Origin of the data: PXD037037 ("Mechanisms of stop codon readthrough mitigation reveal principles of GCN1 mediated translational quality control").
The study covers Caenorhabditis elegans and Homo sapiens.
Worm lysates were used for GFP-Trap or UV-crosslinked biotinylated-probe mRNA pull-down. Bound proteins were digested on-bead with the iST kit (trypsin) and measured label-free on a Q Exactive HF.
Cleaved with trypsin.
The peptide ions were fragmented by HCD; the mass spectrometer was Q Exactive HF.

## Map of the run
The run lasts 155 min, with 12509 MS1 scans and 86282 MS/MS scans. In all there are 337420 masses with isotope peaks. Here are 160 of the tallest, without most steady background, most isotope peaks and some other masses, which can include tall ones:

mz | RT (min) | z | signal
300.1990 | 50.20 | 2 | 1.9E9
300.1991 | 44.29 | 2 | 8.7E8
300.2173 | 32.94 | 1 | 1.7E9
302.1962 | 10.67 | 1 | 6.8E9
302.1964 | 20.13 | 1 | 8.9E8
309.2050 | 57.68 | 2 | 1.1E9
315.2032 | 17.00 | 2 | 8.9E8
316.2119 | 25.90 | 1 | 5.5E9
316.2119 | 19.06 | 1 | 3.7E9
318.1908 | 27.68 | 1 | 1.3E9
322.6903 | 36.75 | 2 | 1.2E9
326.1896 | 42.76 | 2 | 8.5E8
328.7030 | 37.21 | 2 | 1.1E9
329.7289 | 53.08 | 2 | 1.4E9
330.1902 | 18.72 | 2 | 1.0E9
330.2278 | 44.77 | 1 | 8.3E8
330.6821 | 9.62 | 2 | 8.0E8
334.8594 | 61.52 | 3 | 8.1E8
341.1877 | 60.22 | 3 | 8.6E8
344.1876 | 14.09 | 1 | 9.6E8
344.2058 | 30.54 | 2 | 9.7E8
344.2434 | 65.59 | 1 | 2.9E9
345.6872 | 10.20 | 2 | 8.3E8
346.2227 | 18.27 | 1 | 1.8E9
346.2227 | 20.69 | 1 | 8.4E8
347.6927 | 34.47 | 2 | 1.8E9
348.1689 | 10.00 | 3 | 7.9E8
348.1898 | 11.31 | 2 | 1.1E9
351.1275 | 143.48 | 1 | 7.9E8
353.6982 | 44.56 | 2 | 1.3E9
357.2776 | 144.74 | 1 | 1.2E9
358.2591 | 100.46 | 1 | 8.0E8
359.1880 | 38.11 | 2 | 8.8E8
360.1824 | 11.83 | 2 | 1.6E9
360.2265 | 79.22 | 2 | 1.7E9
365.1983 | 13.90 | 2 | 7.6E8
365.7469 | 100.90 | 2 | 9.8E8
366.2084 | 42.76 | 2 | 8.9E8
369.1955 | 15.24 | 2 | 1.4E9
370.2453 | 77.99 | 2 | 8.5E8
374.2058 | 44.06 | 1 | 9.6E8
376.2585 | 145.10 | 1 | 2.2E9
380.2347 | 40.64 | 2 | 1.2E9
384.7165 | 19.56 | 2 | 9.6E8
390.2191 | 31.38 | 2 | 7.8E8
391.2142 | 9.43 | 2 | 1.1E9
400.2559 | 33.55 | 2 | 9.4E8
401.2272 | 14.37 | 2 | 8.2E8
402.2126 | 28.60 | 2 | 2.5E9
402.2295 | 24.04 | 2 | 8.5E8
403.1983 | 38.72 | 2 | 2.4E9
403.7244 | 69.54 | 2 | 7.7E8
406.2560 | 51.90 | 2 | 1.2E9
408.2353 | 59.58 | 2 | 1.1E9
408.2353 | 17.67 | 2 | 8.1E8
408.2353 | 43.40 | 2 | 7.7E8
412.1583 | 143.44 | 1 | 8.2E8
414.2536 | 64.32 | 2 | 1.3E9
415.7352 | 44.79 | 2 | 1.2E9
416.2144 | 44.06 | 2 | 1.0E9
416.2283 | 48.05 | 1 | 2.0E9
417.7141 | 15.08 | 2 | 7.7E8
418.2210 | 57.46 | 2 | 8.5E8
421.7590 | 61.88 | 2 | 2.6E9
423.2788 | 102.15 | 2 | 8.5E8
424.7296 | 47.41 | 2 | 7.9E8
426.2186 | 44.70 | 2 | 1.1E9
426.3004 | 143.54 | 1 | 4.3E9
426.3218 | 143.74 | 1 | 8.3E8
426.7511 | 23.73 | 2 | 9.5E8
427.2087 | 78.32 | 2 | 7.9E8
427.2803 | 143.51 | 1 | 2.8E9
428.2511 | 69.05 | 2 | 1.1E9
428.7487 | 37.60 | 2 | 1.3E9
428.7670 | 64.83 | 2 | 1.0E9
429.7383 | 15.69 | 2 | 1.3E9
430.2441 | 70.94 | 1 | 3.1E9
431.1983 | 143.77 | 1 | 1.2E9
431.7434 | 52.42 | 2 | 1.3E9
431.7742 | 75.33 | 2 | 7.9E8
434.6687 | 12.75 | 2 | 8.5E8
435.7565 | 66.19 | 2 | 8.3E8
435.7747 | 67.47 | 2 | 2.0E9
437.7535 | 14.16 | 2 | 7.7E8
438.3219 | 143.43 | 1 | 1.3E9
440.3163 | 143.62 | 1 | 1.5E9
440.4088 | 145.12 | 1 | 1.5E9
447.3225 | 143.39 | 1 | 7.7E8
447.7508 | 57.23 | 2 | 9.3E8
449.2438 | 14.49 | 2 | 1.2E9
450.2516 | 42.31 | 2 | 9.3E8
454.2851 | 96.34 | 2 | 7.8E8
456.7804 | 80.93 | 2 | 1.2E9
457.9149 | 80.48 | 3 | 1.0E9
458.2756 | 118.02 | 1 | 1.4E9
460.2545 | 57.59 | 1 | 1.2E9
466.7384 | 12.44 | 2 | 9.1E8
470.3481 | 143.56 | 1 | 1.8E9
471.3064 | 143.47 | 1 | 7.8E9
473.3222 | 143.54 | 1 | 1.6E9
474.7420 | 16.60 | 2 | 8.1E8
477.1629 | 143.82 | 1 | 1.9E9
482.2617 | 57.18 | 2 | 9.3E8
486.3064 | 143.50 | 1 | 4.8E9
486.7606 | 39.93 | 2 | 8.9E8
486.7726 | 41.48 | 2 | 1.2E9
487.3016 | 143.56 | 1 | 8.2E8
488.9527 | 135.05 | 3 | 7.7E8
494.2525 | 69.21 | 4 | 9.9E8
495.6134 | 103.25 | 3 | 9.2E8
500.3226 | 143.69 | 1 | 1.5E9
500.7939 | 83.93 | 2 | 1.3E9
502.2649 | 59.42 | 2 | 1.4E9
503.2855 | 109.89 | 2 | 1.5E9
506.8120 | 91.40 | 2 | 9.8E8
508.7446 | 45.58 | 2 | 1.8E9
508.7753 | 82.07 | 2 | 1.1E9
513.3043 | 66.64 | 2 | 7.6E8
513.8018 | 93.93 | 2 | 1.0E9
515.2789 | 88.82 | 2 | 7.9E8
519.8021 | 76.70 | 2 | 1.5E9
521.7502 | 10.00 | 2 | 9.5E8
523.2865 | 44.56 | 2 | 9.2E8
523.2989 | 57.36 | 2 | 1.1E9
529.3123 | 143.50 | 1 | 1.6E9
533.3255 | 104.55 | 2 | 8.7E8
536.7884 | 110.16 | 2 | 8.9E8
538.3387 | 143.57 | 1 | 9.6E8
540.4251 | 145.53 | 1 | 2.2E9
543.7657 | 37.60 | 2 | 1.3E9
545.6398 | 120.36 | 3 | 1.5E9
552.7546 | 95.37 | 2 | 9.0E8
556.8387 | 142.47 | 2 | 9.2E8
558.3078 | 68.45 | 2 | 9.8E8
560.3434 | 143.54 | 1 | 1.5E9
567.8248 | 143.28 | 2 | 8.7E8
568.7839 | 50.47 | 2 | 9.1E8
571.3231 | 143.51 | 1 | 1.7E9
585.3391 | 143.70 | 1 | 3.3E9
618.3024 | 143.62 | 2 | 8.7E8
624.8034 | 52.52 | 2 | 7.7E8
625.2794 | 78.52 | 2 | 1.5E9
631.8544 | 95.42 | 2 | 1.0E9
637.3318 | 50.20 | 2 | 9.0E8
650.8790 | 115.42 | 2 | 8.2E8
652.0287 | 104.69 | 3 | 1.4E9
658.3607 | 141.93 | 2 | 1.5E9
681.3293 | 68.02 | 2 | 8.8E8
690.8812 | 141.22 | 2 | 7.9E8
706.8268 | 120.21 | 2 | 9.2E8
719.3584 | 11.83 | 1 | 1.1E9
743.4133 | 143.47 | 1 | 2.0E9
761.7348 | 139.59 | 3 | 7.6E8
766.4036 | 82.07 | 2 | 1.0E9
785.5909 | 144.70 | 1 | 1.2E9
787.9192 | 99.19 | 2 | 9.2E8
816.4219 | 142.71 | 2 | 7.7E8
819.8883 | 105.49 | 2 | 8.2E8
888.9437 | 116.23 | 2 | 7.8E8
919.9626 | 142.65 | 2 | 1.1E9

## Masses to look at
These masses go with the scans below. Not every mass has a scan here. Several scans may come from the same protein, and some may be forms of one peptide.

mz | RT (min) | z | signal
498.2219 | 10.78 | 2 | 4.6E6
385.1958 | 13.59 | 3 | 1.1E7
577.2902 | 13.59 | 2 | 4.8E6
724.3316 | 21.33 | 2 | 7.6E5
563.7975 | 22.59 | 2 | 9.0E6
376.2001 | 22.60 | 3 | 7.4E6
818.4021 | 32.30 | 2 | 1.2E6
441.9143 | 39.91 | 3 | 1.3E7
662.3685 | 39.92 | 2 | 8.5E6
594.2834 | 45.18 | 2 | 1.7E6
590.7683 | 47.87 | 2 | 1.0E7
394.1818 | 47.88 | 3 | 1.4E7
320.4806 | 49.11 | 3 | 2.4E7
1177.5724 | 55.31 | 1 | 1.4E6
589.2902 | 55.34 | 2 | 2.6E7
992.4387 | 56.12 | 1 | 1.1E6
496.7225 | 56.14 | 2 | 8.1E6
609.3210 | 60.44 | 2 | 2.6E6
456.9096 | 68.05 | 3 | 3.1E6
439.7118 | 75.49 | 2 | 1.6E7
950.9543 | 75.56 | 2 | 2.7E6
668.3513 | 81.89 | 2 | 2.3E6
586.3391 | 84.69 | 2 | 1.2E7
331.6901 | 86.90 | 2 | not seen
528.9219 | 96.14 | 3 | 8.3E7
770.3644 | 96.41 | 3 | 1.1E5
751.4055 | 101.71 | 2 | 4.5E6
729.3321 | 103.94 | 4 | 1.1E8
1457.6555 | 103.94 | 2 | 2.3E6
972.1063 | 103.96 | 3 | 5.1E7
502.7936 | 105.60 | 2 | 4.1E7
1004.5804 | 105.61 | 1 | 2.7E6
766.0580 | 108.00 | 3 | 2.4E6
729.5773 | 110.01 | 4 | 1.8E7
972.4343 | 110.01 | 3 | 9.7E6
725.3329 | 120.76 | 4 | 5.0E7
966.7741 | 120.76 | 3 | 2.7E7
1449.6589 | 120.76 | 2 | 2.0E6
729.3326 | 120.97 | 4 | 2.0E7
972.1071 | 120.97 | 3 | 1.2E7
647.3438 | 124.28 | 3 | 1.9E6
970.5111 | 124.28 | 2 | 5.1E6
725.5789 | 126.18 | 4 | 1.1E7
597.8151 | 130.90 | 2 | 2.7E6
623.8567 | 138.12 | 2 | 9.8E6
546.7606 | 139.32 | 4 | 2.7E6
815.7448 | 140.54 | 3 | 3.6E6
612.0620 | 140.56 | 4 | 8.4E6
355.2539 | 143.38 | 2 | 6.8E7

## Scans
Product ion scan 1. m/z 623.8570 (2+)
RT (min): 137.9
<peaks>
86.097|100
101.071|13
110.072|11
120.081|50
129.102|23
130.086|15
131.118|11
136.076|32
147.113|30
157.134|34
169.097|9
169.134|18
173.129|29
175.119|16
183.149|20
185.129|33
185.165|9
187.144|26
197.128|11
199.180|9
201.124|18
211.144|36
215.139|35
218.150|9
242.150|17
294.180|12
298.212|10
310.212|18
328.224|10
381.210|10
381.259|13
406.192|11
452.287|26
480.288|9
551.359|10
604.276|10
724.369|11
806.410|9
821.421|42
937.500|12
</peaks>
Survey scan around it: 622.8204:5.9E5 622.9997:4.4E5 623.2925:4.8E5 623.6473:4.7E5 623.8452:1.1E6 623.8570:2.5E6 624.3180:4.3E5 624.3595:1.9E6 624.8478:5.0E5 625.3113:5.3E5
Best candidate: TLLLFGPVN[Deamidated]SGK
Conf.: likely
Other contenders: none in contention
Protein: G domain-containing protein (C18B2.5, H2KYV3), if the peptide is right
Identified fragments: {"immonium L/I": 86.097, "immonium F": 120.081, "y1-H2O": 129.102, "y1-NH3": 130.086, "y1": 147.113, "a2": 187.144, "b2-H2O": 197.128, "b2": 215.139, "b3-H2O": 310.212, "b3": 328.224, "y4": 406.192, "y8": 806.410}

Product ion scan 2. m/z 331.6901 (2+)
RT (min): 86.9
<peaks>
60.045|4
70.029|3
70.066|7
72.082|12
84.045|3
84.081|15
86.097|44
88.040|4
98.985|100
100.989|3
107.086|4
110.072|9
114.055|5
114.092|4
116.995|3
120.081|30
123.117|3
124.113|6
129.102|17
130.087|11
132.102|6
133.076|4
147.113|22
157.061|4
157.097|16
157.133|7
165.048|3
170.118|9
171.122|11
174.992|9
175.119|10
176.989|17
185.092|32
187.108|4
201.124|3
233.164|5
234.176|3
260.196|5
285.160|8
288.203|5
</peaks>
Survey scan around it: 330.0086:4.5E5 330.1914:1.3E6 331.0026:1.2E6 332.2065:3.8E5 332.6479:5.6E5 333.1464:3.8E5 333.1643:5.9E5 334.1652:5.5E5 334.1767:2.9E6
Best candidate: unknown

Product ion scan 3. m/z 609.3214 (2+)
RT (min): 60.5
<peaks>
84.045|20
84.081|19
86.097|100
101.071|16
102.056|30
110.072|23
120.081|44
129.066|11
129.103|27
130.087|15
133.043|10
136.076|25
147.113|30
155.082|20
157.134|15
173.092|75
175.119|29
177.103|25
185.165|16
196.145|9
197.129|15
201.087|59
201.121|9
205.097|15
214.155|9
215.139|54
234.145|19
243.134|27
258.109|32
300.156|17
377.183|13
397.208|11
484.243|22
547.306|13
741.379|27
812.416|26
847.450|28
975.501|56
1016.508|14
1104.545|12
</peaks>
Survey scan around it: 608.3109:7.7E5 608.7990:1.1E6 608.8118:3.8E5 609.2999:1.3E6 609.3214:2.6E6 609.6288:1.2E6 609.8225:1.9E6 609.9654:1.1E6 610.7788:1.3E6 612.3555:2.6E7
Best candidate: IEGAGGSVMIQR
Conf.: confident
Other contenders: none in contention
Protein: Protein phosphatase ppm-1.A (ppm-1.A, Q19775)
Identified fragments: {"immonium E-H2O": 84.045, "immonium L/I": 86.097, "immonium Q": 101.071, "immonium E": 102.056, "y1": 175.119, "a2": 215.139, "b2": 243.134, "int EGA": 258.109, "b3": 300.156, "y4": 547.306, "y8": 847.450, "y10": 975.501, "y11": 1104.545}

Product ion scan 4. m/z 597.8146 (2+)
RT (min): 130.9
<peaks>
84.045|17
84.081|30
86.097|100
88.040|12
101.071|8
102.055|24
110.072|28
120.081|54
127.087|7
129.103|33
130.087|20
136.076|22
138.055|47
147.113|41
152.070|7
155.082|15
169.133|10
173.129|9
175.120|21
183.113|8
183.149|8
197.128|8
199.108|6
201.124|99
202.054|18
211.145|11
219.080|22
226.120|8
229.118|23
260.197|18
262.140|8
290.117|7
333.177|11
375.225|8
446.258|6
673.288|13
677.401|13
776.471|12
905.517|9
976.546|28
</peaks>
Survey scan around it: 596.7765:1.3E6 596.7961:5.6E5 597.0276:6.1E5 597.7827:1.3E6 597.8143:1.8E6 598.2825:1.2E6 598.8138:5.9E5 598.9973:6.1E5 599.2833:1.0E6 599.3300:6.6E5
Best candidate: AM[Oxidation]AEVFELLR
Conf.: confident
Other contenders: none in contention
Protein: Beta-lactamase-related domain-containing protein (lact-4, Q21523)
Identified fragments: {"immonium E-H2O": 84.045, "immonium L/I": 86.097, "immonium E": 102.055, "immonium F": 120.081, "b2-CH4SO": 155.082, "y1": 175.120, "b2": 219.080, "b3-CH4SO": 226.120, "b3": 290.117, "y5": 677.401, "y6": 776.471, "y7": 905.517, "y8": 976.546}

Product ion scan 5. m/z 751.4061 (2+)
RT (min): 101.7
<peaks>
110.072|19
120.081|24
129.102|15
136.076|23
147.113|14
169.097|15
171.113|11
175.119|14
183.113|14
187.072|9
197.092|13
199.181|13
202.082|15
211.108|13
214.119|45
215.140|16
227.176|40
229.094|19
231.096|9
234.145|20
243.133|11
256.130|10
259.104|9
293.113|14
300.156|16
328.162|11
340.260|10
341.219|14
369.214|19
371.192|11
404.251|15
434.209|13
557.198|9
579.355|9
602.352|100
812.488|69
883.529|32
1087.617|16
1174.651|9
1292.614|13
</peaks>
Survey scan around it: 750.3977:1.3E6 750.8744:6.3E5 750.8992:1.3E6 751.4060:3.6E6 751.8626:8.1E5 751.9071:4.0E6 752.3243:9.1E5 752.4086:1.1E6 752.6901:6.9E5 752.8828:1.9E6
Best candidate: VNNSGFAPLPTGISK
Conf.: confident
Other contenders: none in contention
Protein: G domain-containing protein (C18B2.5, H2KYV3)
Identified fragments: {"immonium F": 120.081, "y1-H2O": 129.102, "y1": 147.113, "int AP": 169.097, "int GI": 171.113, "b2-NH3": 197.092, "int NS": 202.082, "b2": 214.119, "int NN": 229.094, "y2": 234.145, "int PTG": 256.130, "int NSG": 259.104, "b3": 328.162, "int LPTG": 369.214, "y4": 404.251, "y6": 602.352, "y8": 812.488, "y9": 883.529, "y11": 1087.617, "y12": 1174.651}

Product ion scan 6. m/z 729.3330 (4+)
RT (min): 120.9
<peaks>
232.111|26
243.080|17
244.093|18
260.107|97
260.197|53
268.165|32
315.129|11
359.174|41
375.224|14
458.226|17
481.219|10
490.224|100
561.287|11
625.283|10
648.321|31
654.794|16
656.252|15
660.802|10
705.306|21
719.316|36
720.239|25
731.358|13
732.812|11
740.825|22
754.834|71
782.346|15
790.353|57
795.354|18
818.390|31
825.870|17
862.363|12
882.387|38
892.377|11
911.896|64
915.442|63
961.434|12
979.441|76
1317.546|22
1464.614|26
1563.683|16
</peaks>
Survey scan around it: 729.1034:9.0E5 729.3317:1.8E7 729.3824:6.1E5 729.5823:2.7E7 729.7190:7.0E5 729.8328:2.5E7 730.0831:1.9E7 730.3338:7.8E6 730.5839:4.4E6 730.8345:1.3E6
Best candidate: VC[Carbamidomethyl]VFGDQHHLDEAAAGDIPSM[Oxidation]SADDLK
Conf.: confident
Other contenders: none in contention
Protein: Large ribosomal subunit protein uL1 (rpl-10a, Q9N4I4)
Identified fragments: {"a2": 232.111, "int DQ": 244.093, "b2": 260.107, "y2": 260.197, "int AAGD": 315.129, "b3": 359.174, "y3": 375.224, "y9-CH4SO²⁺": 458.226, "y9-H2O²⁺": 481.219, "y9²⁺": 490.224, "y5": 561.287, "y6": 648.321, "b11²⁺": 654.794, "b12²⁺": 719.316, "y7-CH4SO": 731.358, "b13²⁺": 754.834, "b14²⁺": 790.353, "y7": 795.354, "y8-CH4SO": 818.390, "b15²⁺": 825.870, "y8": 882.387, "b17²⁺": 911.896, "y9-CH4SO": 915.442, "y9-H2O": 961.434, "y9": 979.441}

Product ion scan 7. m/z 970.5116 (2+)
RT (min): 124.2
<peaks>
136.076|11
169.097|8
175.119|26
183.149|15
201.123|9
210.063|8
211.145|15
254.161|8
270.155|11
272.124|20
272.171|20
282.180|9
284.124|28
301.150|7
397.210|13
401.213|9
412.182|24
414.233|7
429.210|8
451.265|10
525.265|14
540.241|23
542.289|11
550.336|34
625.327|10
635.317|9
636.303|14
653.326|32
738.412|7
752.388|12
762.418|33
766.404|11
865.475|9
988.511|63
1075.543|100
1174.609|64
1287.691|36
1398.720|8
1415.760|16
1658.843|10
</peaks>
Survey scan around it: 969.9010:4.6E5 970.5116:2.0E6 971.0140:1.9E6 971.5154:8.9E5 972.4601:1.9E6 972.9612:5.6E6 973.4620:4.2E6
Best candidate: LPADQQLVSPEPDVYIR
Conf.: confident
Other contenders: none in contention
Protein: Protein phosphatase ppm-1.A (ppm-1.A, Q19775)
Identified fragments: {"immonium Y": 136.076, "int PA": 169.097, "y1": 175.119, "a2": 183.149, "b2": 211.145, "b3": 282.180, "int PAD": 284.124, "b4": 397.210, "int PADQ": 412.182, "y3": 451.265, "b5": 525.265, "int PADQQ": 540.241, "y4": 550.336, "a6": 625.327, "b6-H2O": 635.317, "b6-NH3": 636.303, "b6": 653.326, "a7": 738.412, "y6": 762.418, "b7": 766.404, "b8": 865.475, "y8": 988.511, "y9": 1075.543, "y10": 1174.609, "y11": 1287.691, "y12-NH3": 1398.720, "y12": 1415.760, "y14": 1658.843}

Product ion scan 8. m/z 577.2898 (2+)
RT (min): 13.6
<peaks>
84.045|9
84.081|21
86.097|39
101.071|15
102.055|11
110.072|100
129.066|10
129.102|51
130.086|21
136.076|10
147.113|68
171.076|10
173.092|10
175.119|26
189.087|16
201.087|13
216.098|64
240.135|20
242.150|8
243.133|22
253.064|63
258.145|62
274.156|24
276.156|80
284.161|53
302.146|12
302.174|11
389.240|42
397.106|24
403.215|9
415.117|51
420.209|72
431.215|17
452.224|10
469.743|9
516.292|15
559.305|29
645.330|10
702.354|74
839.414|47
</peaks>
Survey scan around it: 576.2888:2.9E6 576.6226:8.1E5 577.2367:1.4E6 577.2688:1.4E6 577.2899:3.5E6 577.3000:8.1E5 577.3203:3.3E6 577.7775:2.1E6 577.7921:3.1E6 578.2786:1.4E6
Best candidate: TNVHGEGNGIR
Conf.: confident
Other contenders: none in contention
Protein: Protein phosphatase ppm-1.A (ppm-1.A, Q19775)
Identified fragments: {"immonium E-H2O": 84.045, "immonium L/I": 86.097, "immonium E": 102.055, "immonium H": 110.072, "y1": 175.119, "b2": 216.098, "y8²⁺": 420.209, "b4": 452.224, "y9²⁺": 469.743, "y5": 516.292, "y6": 645.330, "y7": 702.354, "y8": 839.414}

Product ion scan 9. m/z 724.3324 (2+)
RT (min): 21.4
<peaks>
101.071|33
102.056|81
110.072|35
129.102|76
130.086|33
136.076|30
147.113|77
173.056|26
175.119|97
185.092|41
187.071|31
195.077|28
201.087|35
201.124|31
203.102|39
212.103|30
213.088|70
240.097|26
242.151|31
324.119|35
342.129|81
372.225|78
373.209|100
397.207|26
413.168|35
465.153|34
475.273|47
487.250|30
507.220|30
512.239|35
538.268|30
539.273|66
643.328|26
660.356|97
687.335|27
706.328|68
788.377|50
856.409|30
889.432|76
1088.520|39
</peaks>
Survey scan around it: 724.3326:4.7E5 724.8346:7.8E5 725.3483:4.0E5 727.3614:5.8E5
Best candidate: ETEAQTTAENPEK
Conf.: confident
Other contenders: none in contention
Protein: ATP-dependent RNA helicase (mel-46, G5ED26)
Identified fragments: {"immonium Q": 101.071, "a1": 102.056, "y1-H2O": 129.102, "y1-NH3": 130.086, "y1": 147.113, "a2": 203.102, "b2-H2O": 213.088, "b3-H2O": 342.129, "y3": 373.209, "b4-H2O": 413.168, "y4": 487.250, "y6": 687.335, "y7": 788.377, "y8": 889.432, "y10": 1088.520}

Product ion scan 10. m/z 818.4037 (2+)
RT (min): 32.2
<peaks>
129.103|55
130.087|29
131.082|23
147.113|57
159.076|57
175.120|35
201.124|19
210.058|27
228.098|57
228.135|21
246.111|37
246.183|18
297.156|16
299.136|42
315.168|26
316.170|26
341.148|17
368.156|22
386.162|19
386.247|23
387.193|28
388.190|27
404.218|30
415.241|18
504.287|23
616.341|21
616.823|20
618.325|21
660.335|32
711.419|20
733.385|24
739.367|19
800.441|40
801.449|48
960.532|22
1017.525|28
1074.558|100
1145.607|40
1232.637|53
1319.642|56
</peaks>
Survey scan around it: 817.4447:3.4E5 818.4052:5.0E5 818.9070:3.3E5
Best candidate: no peptide assigned

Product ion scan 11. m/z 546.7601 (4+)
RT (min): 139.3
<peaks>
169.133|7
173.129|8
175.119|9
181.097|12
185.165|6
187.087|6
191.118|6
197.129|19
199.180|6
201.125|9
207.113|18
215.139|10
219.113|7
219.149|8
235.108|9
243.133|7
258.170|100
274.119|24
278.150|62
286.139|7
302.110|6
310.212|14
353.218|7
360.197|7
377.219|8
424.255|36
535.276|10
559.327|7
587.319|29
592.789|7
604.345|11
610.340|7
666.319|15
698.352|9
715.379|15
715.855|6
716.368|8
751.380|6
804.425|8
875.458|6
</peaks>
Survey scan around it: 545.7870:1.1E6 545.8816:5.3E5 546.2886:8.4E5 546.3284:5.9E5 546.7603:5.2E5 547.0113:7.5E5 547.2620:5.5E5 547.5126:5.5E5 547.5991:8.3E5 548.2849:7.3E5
Best candidate: DWSFFAVFDGHAGHHIANR
Conf.: confident
Other contenders: none in contention
Protein: Protein phosphatase ppm-1.A (ppm-1.A, Q19775)
Identified fragments: {"y1": 175.119, "a2": 274.119, "b2": 302.110, "y3": 360.197, "y10²⁺": 535.276, "y11²⁺": 592.789, "y5": 610.340, "y12²⁺": 666.319, "y13²⁺": 715.855, "y14²⁺": 751.380, "y7": 804.425, "y8": 875.458}

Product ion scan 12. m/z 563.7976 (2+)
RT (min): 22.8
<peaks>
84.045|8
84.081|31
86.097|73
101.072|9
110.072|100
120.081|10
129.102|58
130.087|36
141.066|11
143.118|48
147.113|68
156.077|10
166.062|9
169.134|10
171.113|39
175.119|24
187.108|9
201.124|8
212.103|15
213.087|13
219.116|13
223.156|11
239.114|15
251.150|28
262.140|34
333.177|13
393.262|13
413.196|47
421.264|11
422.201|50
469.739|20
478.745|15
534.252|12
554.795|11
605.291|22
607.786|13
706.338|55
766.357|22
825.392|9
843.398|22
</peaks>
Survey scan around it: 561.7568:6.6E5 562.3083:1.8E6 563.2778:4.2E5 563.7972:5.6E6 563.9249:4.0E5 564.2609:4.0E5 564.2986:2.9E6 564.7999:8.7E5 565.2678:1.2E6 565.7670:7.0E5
Best candidate: GILHTASNADK
Conf.: confident
Other contenders: none in contention
Protein: Apoptosis-linked gene 2-interacting protein X 1 (alx-1, P34552)
Identified fragments: {"immonium K-NH3": 84.081, "immonium L/I": 86.097, "immonium H": 110.072, "y1-H2O": 129.102, "y1-NH3": 130.087, "a2": 143.118, "y1": 147.113, "b2": 171.113, "int LH-CO": 223.156, "int HT": 239.114, "int LH": 251.150, "y2": 262.140, "y3": 333.177, "y8-H2O²⁺": 413.196, "y8²⁺": 422.201, "y9-H2O²⁺": 469.739, "y9²⁺": 478.745, "y5": 534.252, "prec-H2O²⁺": 554.795, "y6": 605.291, "y7": 706.338, "y8-H2O": 825.392, "y8": 843.398}

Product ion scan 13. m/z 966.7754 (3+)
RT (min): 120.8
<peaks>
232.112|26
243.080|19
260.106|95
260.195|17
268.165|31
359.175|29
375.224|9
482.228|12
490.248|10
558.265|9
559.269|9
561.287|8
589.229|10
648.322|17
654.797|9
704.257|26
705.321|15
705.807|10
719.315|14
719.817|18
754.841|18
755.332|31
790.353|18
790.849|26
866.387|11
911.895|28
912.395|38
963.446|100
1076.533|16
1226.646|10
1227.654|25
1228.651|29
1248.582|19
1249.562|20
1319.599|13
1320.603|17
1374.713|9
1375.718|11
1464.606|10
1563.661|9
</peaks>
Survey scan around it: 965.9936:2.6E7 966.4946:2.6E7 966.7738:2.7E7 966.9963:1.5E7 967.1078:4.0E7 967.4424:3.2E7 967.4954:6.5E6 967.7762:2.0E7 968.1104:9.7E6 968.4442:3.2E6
Compared with scan 6, the neutral mass is about 16.00 Da lighter. The peaks in common include that scan's b12²⁺, b13²⁺, b14²⁺, b17²⁺, y2, y3, y5 and y6. Shifted by that mass, divided by the ion's charge: scan 6's y8 to 866.387, y9 to 963.446, y9²⁺ to 482.228.
Best candidate: VC[Carbamidomethyl]VFGDQHHLDEAAAGDIPSMSADDLK
Conf.: confident
Other contenders: none in contention
Protein: Large ribosomal subunit protein uL1 (rpl-10a, Q9N4I4)
Identified fragments: {"a2": 232.112, "b2": 260.106, "y2": 260.195, "b3": 359.175, "y3": 375.224, "y9²⁺": 482.228, "y4": 490.248, "y5": 561.287, "int PSMSAD": 589.229, "y6": 648.322, "b11²⁺": 654.797, "b12²⁺": 719.315, "b12²⁺ iso1": 719.817, "b13²⁺": 754.841, "b14²⁺": 790.353, "b14²⁺ iso1": 790.849, "y8": 866.387, "b17²⁺": 911.895, "b17²⁺ iso1": 912.395, "y9": 963.446, "y10": 1076.533, "y12": 1248.582, "y13": 1319.599, "y13 iso1": 1320.603}

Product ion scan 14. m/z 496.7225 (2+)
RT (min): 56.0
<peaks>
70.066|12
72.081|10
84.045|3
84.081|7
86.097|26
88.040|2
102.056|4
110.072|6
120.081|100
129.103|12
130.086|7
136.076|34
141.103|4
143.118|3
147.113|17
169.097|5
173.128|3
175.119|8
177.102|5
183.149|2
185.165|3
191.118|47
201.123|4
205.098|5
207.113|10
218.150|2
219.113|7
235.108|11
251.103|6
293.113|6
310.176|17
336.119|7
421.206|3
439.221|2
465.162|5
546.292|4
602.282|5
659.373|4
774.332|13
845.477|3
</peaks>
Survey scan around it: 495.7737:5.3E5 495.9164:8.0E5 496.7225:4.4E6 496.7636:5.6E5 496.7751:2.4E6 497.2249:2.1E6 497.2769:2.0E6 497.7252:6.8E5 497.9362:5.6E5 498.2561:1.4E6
Best candidate: AFGDYEYK
Conf.: confident
Other contenders: none in contention
Protein: Protein phosphatase ppm-1.A (ppm-1.A, Q19775)
Identified fragments: {"immonium E-H2O": 84.045, "immonium K-NH3": 84.081, "immonium D": 88.040, "immonium E": 102.056, "immonium F": 120.081, "y1-H2O": 129.103, "y1-NH3": 130.086, "immonium Y": 136.076, "y1": 147.113, "int FG-CO": 177.102, "a2": 191.118, "int FG": 205.098, "b2": 219.113, "int YE": 293.113, "y2": 310.176, "int GDY": 336.119, "y3-H2O": 421.206, "y3": 439.221, "int GDYE": 465.162, "y4": 602.282, "y6": 774.332}

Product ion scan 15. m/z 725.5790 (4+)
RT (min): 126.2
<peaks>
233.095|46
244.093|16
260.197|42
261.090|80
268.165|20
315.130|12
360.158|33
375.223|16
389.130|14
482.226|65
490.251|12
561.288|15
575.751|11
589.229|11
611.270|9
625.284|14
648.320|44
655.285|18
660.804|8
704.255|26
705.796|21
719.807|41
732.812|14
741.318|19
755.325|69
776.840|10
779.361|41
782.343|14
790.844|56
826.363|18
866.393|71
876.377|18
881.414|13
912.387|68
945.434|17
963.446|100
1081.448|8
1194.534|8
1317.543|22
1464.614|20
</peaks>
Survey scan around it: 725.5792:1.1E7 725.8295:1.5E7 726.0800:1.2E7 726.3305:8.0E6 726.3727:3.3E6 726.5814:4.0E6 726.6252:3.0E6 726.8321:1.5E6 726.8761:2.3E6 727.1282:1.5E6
Best candidate: not identified

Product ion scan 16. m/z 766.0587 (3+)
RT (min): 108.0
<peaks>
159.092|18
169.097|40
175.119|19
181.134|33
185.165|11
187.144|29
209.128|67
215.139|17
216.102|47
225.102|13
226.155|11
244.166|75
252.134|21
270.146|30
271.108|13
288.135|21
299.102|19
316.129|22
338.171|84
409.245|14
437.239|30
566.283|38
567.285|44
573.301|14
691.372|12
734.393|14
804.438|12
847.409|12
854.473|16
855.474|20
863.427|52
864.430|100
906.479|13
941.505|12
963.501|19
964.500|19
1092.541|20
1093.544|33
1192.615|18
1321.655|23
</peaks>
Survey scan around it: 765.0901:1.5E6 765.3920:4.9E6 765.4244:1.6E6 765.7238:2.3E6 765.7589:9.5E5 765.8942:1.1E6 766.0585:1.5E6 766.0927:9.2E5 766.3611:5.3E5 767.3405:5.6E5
Best candidate: WEPATIESPQTHM[Oxidation]ALTLQPK with an M+2 precursor
Conf.: possible
Other contenders: none in contention
Protein: Carboxylesterase type B domain-containing protein (cest-25, Q9BL43), if the peptide is right
Identified fragments: {"immonium W": 159.092, "y2-H2O": 226.155, "y2": 244.166, "a2": 288.135, "b2": 316.129, "y13²⁺": 734.393, "y17²⁺": 941.505}

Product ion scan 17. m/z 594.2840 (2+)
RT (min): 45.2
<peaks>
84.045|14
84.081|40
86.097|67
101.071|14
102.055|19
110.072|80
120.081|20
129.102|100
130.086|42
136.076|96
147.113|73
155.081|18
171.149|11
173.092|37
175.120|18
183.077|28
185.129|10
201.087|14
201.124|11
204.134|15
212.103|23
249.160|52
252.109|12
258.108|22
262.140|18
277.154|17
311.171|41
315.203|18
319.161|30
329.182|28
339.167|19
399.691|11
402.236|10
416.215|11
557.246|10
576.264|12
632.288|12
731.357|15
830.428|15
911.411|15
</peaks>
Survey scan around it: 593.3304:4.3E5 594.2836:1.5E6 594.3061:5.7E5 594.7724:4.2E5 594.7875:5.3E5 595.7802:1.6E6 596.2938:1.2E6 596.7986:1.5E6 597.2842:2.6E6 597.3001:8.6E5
Best candidate: YLATYGAEDGK
Conf.: confident
Other contenders: none in contention
Protein: WD_REPEATS_REGION domain-containing protein (rbc-2, Q9BL05)
Identified fragments: {"immonium E-H2O": 84.045, "immonium K-NH3": 84.081, "immonium L/I": 86.097, "immonium E": 102.055, "y1-H2O": 129.102, "y1-NH3": 130.086, "immonium Y": 136.076, "y1": 147.113, "y2": 204.134, "a2": 249.160, "int GAE": 258.108, "b2": 277.154, "y3": 319.161, "y6": 576.264, "y9": 911.411}

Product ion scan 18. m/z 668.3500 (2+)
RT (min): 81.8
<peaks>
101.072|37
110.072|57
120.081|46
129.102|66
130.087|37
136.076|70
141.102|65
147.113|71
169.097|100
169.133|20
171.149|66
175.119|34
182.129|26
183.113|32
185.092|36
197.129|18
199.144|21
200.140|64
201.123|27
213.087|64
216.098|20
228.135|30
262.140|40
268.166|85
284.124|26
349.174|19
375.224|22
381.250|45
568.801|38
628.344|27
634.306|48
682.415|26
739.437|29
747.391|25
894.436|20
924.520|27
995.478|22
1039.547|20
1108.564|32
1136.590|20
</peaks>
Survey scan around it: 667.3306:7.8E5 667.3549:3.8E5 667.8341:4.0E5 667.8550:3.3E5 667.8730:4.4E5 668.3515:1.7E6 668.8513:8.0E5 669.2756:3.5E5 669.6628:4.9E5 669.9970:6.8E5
Best candidate: unidentified

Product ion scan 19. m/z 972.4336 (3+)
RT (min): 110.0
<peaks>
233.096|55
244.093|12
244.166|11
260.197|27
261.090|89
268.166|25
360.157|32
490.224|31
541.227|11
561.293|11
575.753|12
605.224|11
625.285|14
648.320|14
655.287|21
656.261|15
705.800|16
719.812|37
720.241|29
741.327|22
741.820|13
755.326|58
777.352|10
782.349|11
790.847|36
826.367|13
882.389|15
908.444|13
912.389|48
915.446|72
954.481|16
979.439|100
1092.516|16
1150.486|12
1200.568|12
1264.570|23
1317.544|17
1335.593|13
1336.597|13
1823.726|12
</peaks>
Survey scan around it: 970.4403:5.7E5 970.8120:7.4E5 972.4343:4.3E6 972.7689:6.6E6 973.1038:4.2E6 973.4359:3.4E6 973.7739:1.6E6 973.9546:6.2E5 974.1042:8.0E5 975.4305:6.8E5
Best candidate: not identified

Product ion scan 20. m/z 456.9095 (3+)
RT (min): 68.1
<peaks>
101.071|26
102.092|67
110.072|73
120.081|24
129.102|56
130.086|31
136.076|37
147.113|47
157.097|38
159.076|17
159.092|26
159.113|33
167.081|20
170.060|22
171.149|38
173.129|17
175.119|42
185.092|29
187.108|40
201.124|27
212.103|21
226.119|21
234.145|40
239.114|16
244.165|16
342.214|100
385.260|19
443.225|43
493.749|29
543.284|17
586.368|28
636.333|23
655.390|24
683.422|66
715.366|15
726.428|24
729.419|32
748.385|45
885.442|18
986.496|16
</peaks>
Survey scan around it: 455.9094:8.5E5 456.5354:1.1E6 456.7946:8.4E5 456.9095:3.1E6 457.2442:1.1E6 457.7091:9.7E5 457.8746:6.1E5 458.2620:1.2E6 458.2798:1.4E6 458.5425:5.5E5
Best candidate: PSVVTHGESLQSK
Conf.: confident
Other contenders: none in contention
Protein: Large ribosomal subunit protein uL1 (rpl-10a, Q9N4I4)
Identified fragments: {"immonium Q": 101.071, "immonium H": 110.072, "y1-H2O": 129.102, "y1-NH3": 130.086, "y1": 147.113, "a2": 157.097, "b2-H2O": 167.081, "b2": 185.092, "y2": 234.145, "y8²⁺": 443.225, "y9²⁺": 493.749, "y10²⁺": 543.284, "y12²⁺": 636.333, "y7": 748.385, "y8": 885.442, "y9": 986.496}

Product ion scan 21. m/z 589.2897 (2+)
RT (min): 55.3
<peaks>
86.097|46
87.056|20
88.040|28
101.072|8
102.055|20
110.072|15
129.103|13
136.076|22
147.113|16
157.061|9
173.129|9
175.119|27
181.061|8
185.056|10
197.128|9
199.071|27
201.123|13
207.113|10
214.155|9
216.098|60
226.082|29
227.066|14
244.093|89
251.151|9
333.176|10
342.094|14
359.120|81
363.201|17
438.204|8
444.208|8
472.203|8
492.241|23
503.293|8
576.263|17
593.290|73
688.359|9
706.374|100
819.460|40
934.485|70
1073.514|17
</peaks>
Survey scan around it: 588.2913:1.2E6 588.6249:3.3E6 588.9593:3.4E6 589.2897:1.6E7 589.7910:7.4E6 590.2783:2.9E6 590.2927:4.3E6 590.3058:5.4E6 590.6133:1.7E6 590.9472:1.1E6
Best candidate: NEDILTETSR
Conf.: confident
Other contenders: none in contention
Protein: Apoptosis-linked gene 2-interacting protein X 1 (alx-1, P34552)
Identified fragments: {"immonium L/I": 86.097, "a1": 87.056, "immonium D": 88.040, "immonium E": 102.055, "y1": 175.119, "a2": 216.098, "b2-H2O": 226.082, "b2-NH3": 227.066, "b2": 244.093, "b3-NH3": 342.094, "b3": 359.120, "y3": 363.201, "a4": 444.208, "b4": 472.203, "y4": 492.241, "y5-NH3": 576.263, "y5": 593.290, "y6-H2O": 688.359, "y6": 706.374, "y7": 819.460, "y8": 934.485}

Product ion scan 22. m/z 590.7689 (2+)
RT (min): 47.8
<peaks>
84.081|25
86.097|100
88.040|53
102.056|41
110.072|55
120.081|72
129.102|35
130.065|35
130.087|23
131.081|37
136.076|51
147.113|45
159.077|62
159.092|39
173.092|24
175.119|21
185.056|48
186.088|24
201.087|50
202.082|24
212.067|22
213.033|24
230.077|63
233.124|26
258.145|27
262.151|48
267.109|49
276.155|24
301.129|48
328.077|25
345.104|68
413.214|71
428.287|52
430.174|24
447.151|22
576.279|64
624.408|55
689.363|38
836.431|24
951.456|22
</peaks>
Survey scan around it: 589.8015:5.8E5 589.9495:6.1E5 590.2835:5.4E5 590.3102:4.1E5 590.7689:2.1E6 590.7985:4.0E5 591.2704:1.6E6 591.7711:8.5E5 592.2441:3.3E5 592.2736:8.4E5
Best candidate: DNDFIYHEK
Conf.: confident
Other contenders: none in contention
Protein: Apoptosis-linked gene 2-interacting protein X 1 (alx-1, P34552)
Identified fragments: {"immonium K-NH3": 84.081, "immonium L/I": 86.097, "a1": 88.040, "immonium E": 102.056, "immonium H": 110.072, "immonium F": 120.081, "y1-H2O": 129.102, "y1-NH3": 130.087, "immonium Y": 136.076, "y1": 147.113, "a2": 202.082, "b2-H2O": 212.067, "b2": 230.077, "y2-H2O": 258.145, "int HE": 267.109, "y2": 276.155, "int YH": 301.129, "b3-NH3": 328.077, "b3": 345.104, "y3": 413.214, "int YHE": 430.174, "y4": 576.279, "y5": 689.363, "y6": 836.431, "y7": 951.456}

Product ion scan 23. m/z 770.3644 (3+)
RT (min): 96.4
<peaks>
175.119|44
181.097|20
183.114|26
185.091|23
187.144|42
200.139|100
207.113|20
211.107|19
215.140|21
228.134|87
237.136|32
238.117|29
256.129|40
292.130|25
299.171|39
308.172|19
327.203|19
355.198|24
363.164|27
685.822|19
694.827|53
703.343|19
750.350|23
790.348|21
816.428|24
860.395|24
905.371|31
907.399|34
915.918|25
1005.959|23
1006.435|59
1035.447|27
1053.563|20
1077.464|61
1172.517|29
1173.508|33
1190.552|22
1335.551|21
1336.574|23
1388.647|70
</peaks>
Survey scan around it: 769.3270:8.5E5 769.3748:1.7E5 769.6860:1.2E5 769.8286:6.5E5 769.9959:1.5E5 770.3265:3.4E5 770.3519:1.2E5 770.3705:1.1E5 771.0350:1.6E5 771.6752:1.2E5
Best candidate: NLAYQALAQ[Deamidated]YHQSEVC[Carbamidomethyl]GEAR
Conf.: possible
Other contenders: NLAYQALAQYHQSEVC[Carbamidomethyl]GEAR with an M+1 precursor (unlikely); NLAYQALAQYHQ[Deamidated]SEVC[Carbamidomethyl]GEAR (unlikely)
Protein: Apoptosis-linked gene 2-interacting protein X 1 (alx-1, P34552), if the peptide is right
Identified fragments for the first candidate: {"y1": 175.119, "a2": 200.139, "b2-NH3": 211.107, "b2": 228.134, "b3": 299.171, "int AYQ": 363.164, "y15²⁺": 860.395, "y8": 907.399, "y16-NH3²⁺": 915.918, "y17²⁺": 1005.959, "y9": 1035.447, "y10": 1172.517, "y11": 1335.551}

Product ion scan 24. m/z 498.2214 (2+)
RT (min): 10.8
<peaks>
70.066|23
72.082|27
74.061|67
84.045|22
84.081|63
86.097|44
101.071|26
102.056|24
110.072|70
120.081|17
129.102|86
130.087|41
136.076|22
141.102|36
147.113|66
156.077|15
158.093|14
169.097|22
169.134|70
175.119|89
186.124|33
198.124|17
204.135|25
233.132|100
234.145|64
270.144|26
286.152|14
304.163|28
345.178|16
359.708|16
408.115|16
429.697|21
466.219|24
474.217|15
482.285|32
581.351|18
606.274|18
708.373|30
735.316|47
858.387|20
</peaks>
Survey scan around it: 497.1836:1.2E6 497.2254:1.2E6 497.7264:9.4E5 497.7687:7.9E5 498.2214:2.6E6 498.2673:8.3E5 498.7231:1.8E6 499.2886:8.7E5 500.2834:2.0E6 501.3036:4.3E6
Best candidate: M[Oxidation]IEDQESK
Conf.: confident
Other contenders: none in contention
Protein: F-actin-capping protein subunit beta (cap-2, P34686)
Identified fragments: {"immonium E-H2O": 84.045, "immonium K-NH3": 84.081, "immonium L/I": 86.097, "immonium Q": 101.071, "immonium E": 102.056, "y1-H2O": 129.102, "y1-NH3": 130.087, "y1": 147.113, "a2": 233.132, "y2": 234.145, "y3-H2O": 345.178, "prec-CH4SO²⁺": 466.219, "y4-NH3": 474.217, "y5": 606.274, "y6": 735.316}

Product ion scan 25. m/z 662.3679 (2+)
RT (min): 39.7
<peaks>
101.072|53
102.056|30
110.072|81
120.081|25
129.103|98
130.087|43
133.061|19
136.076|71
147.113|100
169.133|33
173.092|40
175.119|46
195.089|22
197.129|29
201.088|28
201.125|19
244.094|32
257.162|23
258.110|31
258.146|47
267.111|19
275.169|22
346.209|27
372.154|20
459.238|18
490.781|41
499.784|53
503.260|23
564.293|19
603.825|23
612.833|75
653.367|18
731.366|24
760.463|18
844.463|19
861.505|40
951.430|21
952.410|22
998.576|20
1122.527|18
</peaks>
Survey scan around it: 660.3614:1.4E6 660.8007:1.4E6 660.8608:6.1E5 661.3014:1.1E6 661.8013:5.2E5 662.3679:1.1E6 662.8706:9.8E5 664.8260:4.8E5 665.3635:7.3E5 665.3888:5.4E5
Best candidate: VPEHTVTTLAQK
Conf.: confident
Other contenders: none in contention
Protein: Protein phosphatase ppm-1.A (ppm-1.A, Q19775)
Identified fragments: {"immonium Q": 101.072, "immonium E": 102.056, "immonium H": 110.072, "y1-H2O": 129.103, "y1-NH3": 130.087, "y1": 147.113, "a2": 169.133, "b2": 197.129, "int TV": 201.125, "y2-H2O": 257.162, "y2-NH3": 258.146, "int EH": 267.111, "y2": 275.169, "y3": 346.209, "y9-H2O²⁺": 490.781, "y9²⁺": 499.784, "y11-H2O²⁺": 603.825, "y11²⁺": 612.833, "prec-H2O²⁺": 653.367, "y7": 760.463, "y8": 861.505}

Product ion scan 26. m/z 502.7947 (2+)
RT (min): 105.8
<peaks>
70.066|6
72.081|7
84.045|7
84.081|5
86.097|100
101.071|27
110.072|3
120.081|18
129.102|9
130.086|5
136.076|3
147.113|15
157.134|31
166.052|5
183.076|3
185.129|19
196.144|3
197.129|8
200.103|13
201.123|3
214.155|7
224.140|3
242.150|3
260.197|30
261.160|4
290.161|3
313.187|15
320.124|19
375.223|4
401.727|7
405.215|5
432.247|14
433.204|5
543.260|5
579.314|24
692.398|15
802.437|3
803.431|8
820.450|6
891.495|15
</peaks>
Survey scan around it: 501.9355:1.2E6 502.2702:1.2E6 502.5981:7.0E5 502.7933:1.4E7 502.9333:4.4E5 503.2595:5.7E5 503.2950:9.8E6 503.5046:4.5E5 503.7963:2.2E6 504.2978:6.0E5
Best candidate: IAQIFGDLK
Conf.: confident
Other contenders: none in contention
Protein: Apoptosis-linked gene 2-interacting protein X 1 (alx-1, P34552)
Identified fragments: {"immonium Q-NH3": 84.045, "immonium K-NH3": 84.081, "immonium L/I": 86.097, "immonium Q": 101.071, "immonium F": 120.081, "y1-H2O": 129.102, "y1-NH3": 130.086, "y1": 147.113, "a2": 157.134, "b2": 185.129, "int AQ": 200.103, "int QI-CO": 214.155, "int QI": 242.150, "y2": 260.197, "int IF": 261.160, "y5²⁺": 290.161, "b3": 313.187, "int FGD": 320.124, "y3": 375.223, "y7-H2O²⁺": 401.727, "y4": 432.247, "y5": 579.314, "y6": 692.398, "y7-NH3": 803.431, "y7": 820.450, "y8": 891.495}

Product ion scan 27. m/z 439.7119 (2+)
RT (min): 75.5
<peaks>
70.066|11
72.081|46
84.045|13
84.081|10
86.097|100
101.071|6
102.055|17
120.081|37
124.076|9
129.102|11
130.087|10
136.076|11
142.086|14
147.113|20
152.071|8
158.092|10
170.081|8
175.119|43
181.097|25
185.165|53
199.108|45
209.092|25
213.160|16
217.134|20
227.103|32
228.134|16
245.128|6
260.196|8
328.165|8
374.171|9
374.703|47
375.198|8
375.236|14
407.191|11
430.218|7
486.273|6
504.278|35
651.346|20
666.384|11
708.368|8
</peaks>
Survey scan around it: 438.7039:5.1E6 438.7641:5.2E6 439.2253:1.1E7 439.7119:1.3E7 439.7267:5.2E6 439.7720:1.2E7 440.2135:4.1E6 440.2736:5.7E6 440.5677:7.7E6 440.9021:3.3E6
Best candidate: no reliable match

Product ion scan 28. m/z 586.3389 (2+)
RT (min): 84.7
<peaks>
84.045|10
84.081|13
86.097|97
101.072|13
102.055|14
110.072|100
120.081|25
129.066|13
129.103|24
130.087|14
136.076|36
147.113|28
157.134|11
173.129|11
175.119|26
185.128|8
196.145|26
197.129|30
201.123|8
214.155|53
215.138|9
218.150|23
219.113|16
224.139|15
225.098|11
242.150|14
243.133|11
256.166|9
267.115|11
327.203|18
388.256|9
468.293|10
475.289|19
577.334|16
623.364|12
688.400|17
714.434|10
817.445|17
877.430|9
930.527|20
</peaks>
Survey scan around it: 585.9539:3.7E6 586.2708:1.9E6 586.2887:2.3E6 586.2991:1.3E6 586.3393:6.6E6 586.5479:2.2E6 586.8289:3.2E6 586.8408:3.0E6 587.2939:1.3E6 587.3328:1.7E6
Best candidate: QILENVSGIAK
Conf.: confident
Other contenders: none in contention
Protein: ABC transporter domain-containing protein (wht-2, P90746)
Identified fragments: {"immonium E-H2O": 84.045, "immonium K-NH3": 84.081, "immonium L/I": 86.097, "a1": 101.072, "immonium E": 102.055, "y1-H2O": 129.103, "y1-NH3": 130.087, "y1": 147.113, "int IA-CO": 157.134, "int IA": 185.128, "y2-NH3": 201.123, "a2": 214.155, "int LE-CO": 215.138, "y2": 218.150, "b2-H2O": 224.139, "b2": 242.150, "int LE": 243.133, "y4": 388.256, "y5": 475.289, "prec-H2O²⁺": 577.334, "y7": 688.400, "y8": 817.445, "y9": 930.527}

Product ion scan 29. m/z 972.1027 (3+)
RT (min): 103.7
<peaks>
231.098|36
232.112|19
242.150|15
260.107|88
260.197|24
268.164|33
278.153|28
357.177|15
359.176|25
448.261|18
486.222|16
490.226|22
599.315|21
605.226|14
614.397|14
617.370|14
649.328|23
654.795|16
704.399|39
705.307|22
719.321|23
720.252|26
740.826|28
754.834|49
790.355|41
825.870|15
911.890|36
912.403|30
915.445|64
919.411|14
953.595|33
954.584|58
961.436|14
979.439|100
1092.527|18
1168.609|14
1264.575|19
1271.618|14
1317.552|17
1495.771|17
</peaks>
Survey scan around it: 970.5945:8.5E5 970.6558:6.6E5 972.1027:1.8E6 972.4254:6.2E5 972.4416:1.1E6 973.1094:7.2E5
Same neutral mass as scan 6, at another charge, but 17 min earlier. Recurring here: scan 6's b12²⁺, b13²⁺, b14²⁺, b15²⁺, b17²⁺, y2, y9 and y9²⁺.
Best candidate: VC[Carbamidomethyl]VFGDQHHLDEAAAGDIPSM[Oxidation]SADDLK
Conf.: probable
Other contenders: none in contention
Protein: Large ribosomal subunit protein uL1 (rpl-10a, Q9N4I4)
Identified fragments: {"a2": 232.112, "b2": 260.107, "y2": 260.197, "int AGDI": 357.177, "b3": 359.176, "y9²⁺": 490.226, "int PSM[Oxidation]SAD": 605.226, "b11²⁺": 654.795, "b12²⁺": 719.321, "b13²⁺": 754.834, "b14²⁺": 790.355, "b15²⁺": 825.870, "b17²⁺": 911.890, "y9-CH4SO": 915.445, "y9-H2O": 961.436, "y9": 979.439, "y10": 1092.527, "y12": 1264.575, "y13-CH4SO": 1271.618}

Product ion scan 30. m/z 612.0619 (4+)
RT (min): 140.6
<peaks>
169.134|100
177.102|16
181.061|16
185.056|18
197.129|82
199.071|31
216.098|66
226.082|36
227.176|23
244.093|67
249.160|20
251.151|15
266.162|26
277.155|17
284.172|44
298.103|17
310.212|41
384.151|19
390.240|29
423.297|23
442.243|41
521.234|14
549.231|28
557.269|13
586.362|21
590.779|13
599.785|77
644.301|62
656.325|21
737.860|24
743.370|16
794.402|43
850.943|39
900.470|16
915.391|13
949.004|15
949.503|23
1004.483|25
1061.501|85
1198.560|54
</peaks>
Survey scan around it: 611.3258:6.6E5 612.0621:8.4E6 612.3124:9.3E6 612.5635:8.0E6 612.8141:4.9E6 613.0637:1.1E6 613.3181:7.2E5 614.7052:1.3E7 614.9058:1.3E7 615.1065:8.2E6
Best candidate: NETGFPVILYIHGGGFVSDSAHK
Conf.: confident
Other contenders: none in contention
Protein: Carboxylesterase type B domain-containing protein (cest-25, Q9BL43)
Identified fragments: {"int PV-CO": 169.134, "int PV": 197.129, "a2": 216.098, "b2-H2O": 226.082, "int IL": 227.176, "b2": 244.093, "int LY-CO": 249.160, "int IH": 251.151, "y2-H2O": 266.162, "int LY": 277.155, "y2": 284.172, "int PVI": 310.212, "b4-H2O": 384.151, "int ILY": 390.240, "int PVIL": 423.297, "y4": 442.243, "a5": 521.234, "b5": 549.231, "y5": 557.269, "int PVILY": 586.362, "y12-H2O²⁺": 590.779, "y12²⁺": 599.785, "y6": 644.301, "y13²⁺": 656.325, "y14²⁺": 737.860, "y7": 743.370, "y15²⁺": 794.402, "y16²⁺": 850.943, "y17²⁺": 900.470, "y18²⁺": 949.004, "y18²⁺ iso1": 949.503, "y10": 1004.483, "y11": 1061.501, "y12": 1198.560}

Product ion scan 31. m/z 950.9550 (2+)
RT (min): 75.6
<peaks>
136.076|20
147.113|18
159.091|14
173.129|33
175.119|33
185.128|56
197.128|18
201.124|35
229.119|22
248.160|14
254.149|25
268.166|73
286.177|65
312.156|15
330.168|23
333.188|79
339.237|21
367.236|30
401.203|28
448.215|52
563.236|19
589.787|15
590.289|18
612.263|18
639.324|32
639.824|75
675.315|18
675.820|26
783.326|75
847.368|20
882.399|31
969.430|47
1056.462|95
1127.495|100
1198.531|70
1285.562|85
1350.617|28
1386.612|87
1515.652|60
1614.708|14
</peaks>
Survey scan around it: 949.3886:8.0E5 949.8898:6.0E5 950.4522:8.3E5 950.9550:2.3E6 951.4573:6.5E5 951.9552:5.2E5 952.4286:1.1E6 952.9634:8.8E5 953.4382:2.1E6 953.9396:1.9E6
Best candidate: unidentified

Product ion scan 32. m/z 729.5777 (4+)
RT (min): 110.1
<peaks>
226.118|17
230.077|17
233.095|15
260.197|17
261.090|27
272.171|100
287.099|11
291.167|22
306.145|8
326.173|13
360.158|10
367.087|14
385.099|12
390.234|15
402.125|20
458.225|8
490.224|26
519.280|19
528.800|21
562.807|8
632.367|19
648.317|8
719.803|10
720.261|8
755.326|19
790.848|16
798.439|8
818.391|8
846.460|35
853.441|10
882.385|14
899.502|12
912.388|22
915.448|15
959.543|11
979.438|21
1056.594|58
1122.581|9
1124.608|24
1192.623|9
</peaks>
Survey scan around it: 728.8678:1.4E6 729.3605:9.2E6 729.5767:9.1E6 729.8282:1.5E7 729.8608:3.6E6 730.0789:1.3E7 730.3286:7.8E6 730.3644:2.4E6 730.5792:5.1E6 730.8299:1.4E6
Best candidate: unassigned

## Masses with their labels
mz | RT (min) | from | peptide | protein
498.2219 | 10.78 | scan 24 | M[Oxidation]IEDQESK | cap-2
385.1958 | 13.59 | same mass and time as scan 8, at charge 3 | TNVHGEGNGIR | ppm-1.A
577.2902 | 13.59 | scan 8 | TNVHGEGNGIR | ppm-1.A
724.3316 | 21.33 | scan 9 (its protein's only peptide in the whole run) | ETEAQTTAENPEK | mel-46 (rests on one peptide)
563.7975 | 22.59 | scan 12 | GILHTASNADK | alx-1
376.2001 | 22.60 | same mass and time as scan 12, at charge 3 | GILHTASNADK | alx-1
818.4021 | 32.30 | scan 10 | not assigned | -
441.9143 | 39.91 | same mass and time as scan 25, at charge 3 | VPEHTVTTLAQK | ppm-1.A
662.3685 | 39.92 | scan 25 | VPEHTVTTLAQK | ppm-1.A
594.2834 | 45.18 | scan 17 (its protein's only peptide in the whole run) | YLATYGAEDGK | rbc-2 (rests on one peptide)
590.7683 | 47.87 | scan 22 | DNDFIYHEK | alx-1
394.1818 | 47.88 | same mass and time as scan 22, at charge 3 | DNDFIYHEK | alx-1
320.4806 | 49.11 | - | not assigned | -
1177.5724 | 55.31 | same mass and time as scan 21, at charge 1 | NEDILTETSR | alx-1
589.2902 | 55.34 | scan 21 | NEDILTETSR | alx-1
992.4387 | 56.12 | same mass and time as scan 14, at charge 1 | AFGDYEYK | ppm-1.A
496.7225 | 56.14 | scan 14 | AFGDYEYK | ppm-1.A
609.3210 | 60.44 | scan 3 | IEGAGGSVMIQR | ppm-1.A
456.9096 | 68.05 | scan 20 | PSVVTHGESLQSK | rpl-10a
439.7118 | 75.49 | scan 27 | not assigned | -
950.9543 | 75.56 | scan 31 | not assigned | -
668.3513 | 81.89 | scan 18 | not assigned | -
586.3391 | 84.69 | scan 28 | QILENVSGIAK | wht-2
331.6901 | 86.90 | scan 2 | not assigned | -
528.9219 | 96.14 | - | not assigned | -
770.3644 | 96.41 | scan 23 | NLAYQALAQ[Deamidated]YHQSEVC[Carbamidomethyl]GEAR (uncertain) | alx-1, if the peptide is right
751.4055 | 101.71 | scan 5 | VNNSGFAPLPTGISK | C18B2.5
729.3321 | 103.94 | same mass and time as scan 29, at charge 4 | VC[Carbamidomethyl]VFGDQHHLDEAAAGDIPSM[Oxidation]SADDLK | rpl-10a
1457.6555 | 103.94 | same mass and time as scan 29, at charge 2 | VC[Carbamidomethyl]VFGDQHHLDEAAAGDIPSM[Oxidation]SADDLK | rpl-10a
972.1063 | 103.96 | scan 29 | VC[Carbamidomethyl]VFGDQHHLDEAAAGDIPSM[Oxidation]SADDLK | rpl-10a
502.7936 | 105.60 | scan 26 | IAQIFGDLK | alx-1
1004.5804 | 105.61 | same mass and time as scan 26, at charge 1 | IAQIFGDLK | alx-1
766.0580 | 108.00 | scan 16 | WEPATIESPQTHM[Oxidation]ALTLQPK with an M+2 precursor (uncertain) | cest-25, if the peptide is right
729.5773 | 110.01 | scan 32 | not assigned | -
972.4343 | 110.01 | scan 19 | not assigned | -
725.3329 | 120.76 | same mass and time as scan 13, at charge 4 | VC[Carbamidomethyl]VFGDQHHLDEAAAGDIPSMSADDLK | rpl-10a
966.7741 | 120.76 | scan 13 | VC[Carbamidomethyl]VFGDQHHLDEAAAGDIPSMSADDLK | rpl-10a
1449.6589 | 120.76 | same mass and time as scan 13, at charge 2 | VC[Carbamidomethyl]VFGDQHHLDEAAAGDIPSMSADDLK | rpl-10a
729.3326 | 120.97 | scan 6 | VC[Carbamidomethyl]VFGDQHHLDEAAAGDIPSM[Oxidation]SADDLK | rpl-10a
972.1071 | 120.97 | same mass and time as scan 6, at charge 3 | VC[Carbamidomethyl]VFGDQHHLDEAAAGDIPSM[Oxidation]SADDLK | rpl-10a
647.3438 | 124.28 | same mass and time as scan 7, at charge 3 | LPADQQLVSPEPDVYIR | ppm-1.A
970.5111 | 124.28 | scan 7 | LPADQQLVSPEPDVYIR | ppm-1.A
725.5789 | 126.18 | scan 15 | not assigned | -
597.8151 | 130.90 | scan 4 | AM[Oxidation]AEVFELLR | lact-4
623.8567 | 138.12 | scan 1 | TLLLFGPVN[Deamidated]SGK (uncertain) | C18B2.5, if the peptide is right
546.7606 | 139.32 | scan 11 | DWSFFAVFDGHAGHHIANR | ppm-1.A
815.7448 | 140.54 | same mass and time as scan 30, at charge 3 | NETGFPVILYIHGGGFVSDSAHK | cest-25
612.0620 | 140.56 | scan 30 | NETGFPVILYIHGGGFVSDSAHK | cest-25
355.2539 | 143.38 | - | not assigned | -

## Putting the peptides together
- Scans 3, 7, 8, 11, 14 and 25: 6 peptides of Protein phosphatase ppm-1.A (ppm-1.A, Q19775). These scans cover residues 96-106, 137-155, 265-276, 286-293, 298-314 and 447-458 of its 468 residues.
- Scans 6, 13, 20 and 29: 2 peptides of Large ribosomal subunit protein uL1 (rpl-10a, Q9N4I4). These scans cover residues 64-90 and 134-146 of its 216 residues.
- Scans 12, 21, 22 and 26: 4 peptides of Apoptosis-linked gene 2-interacting protein X 1 (alx-1, P34552). These scans cover residues 320-328, 454-463, 504-514 and 610-618 of its 882 residues. Scan 23 may belong here too.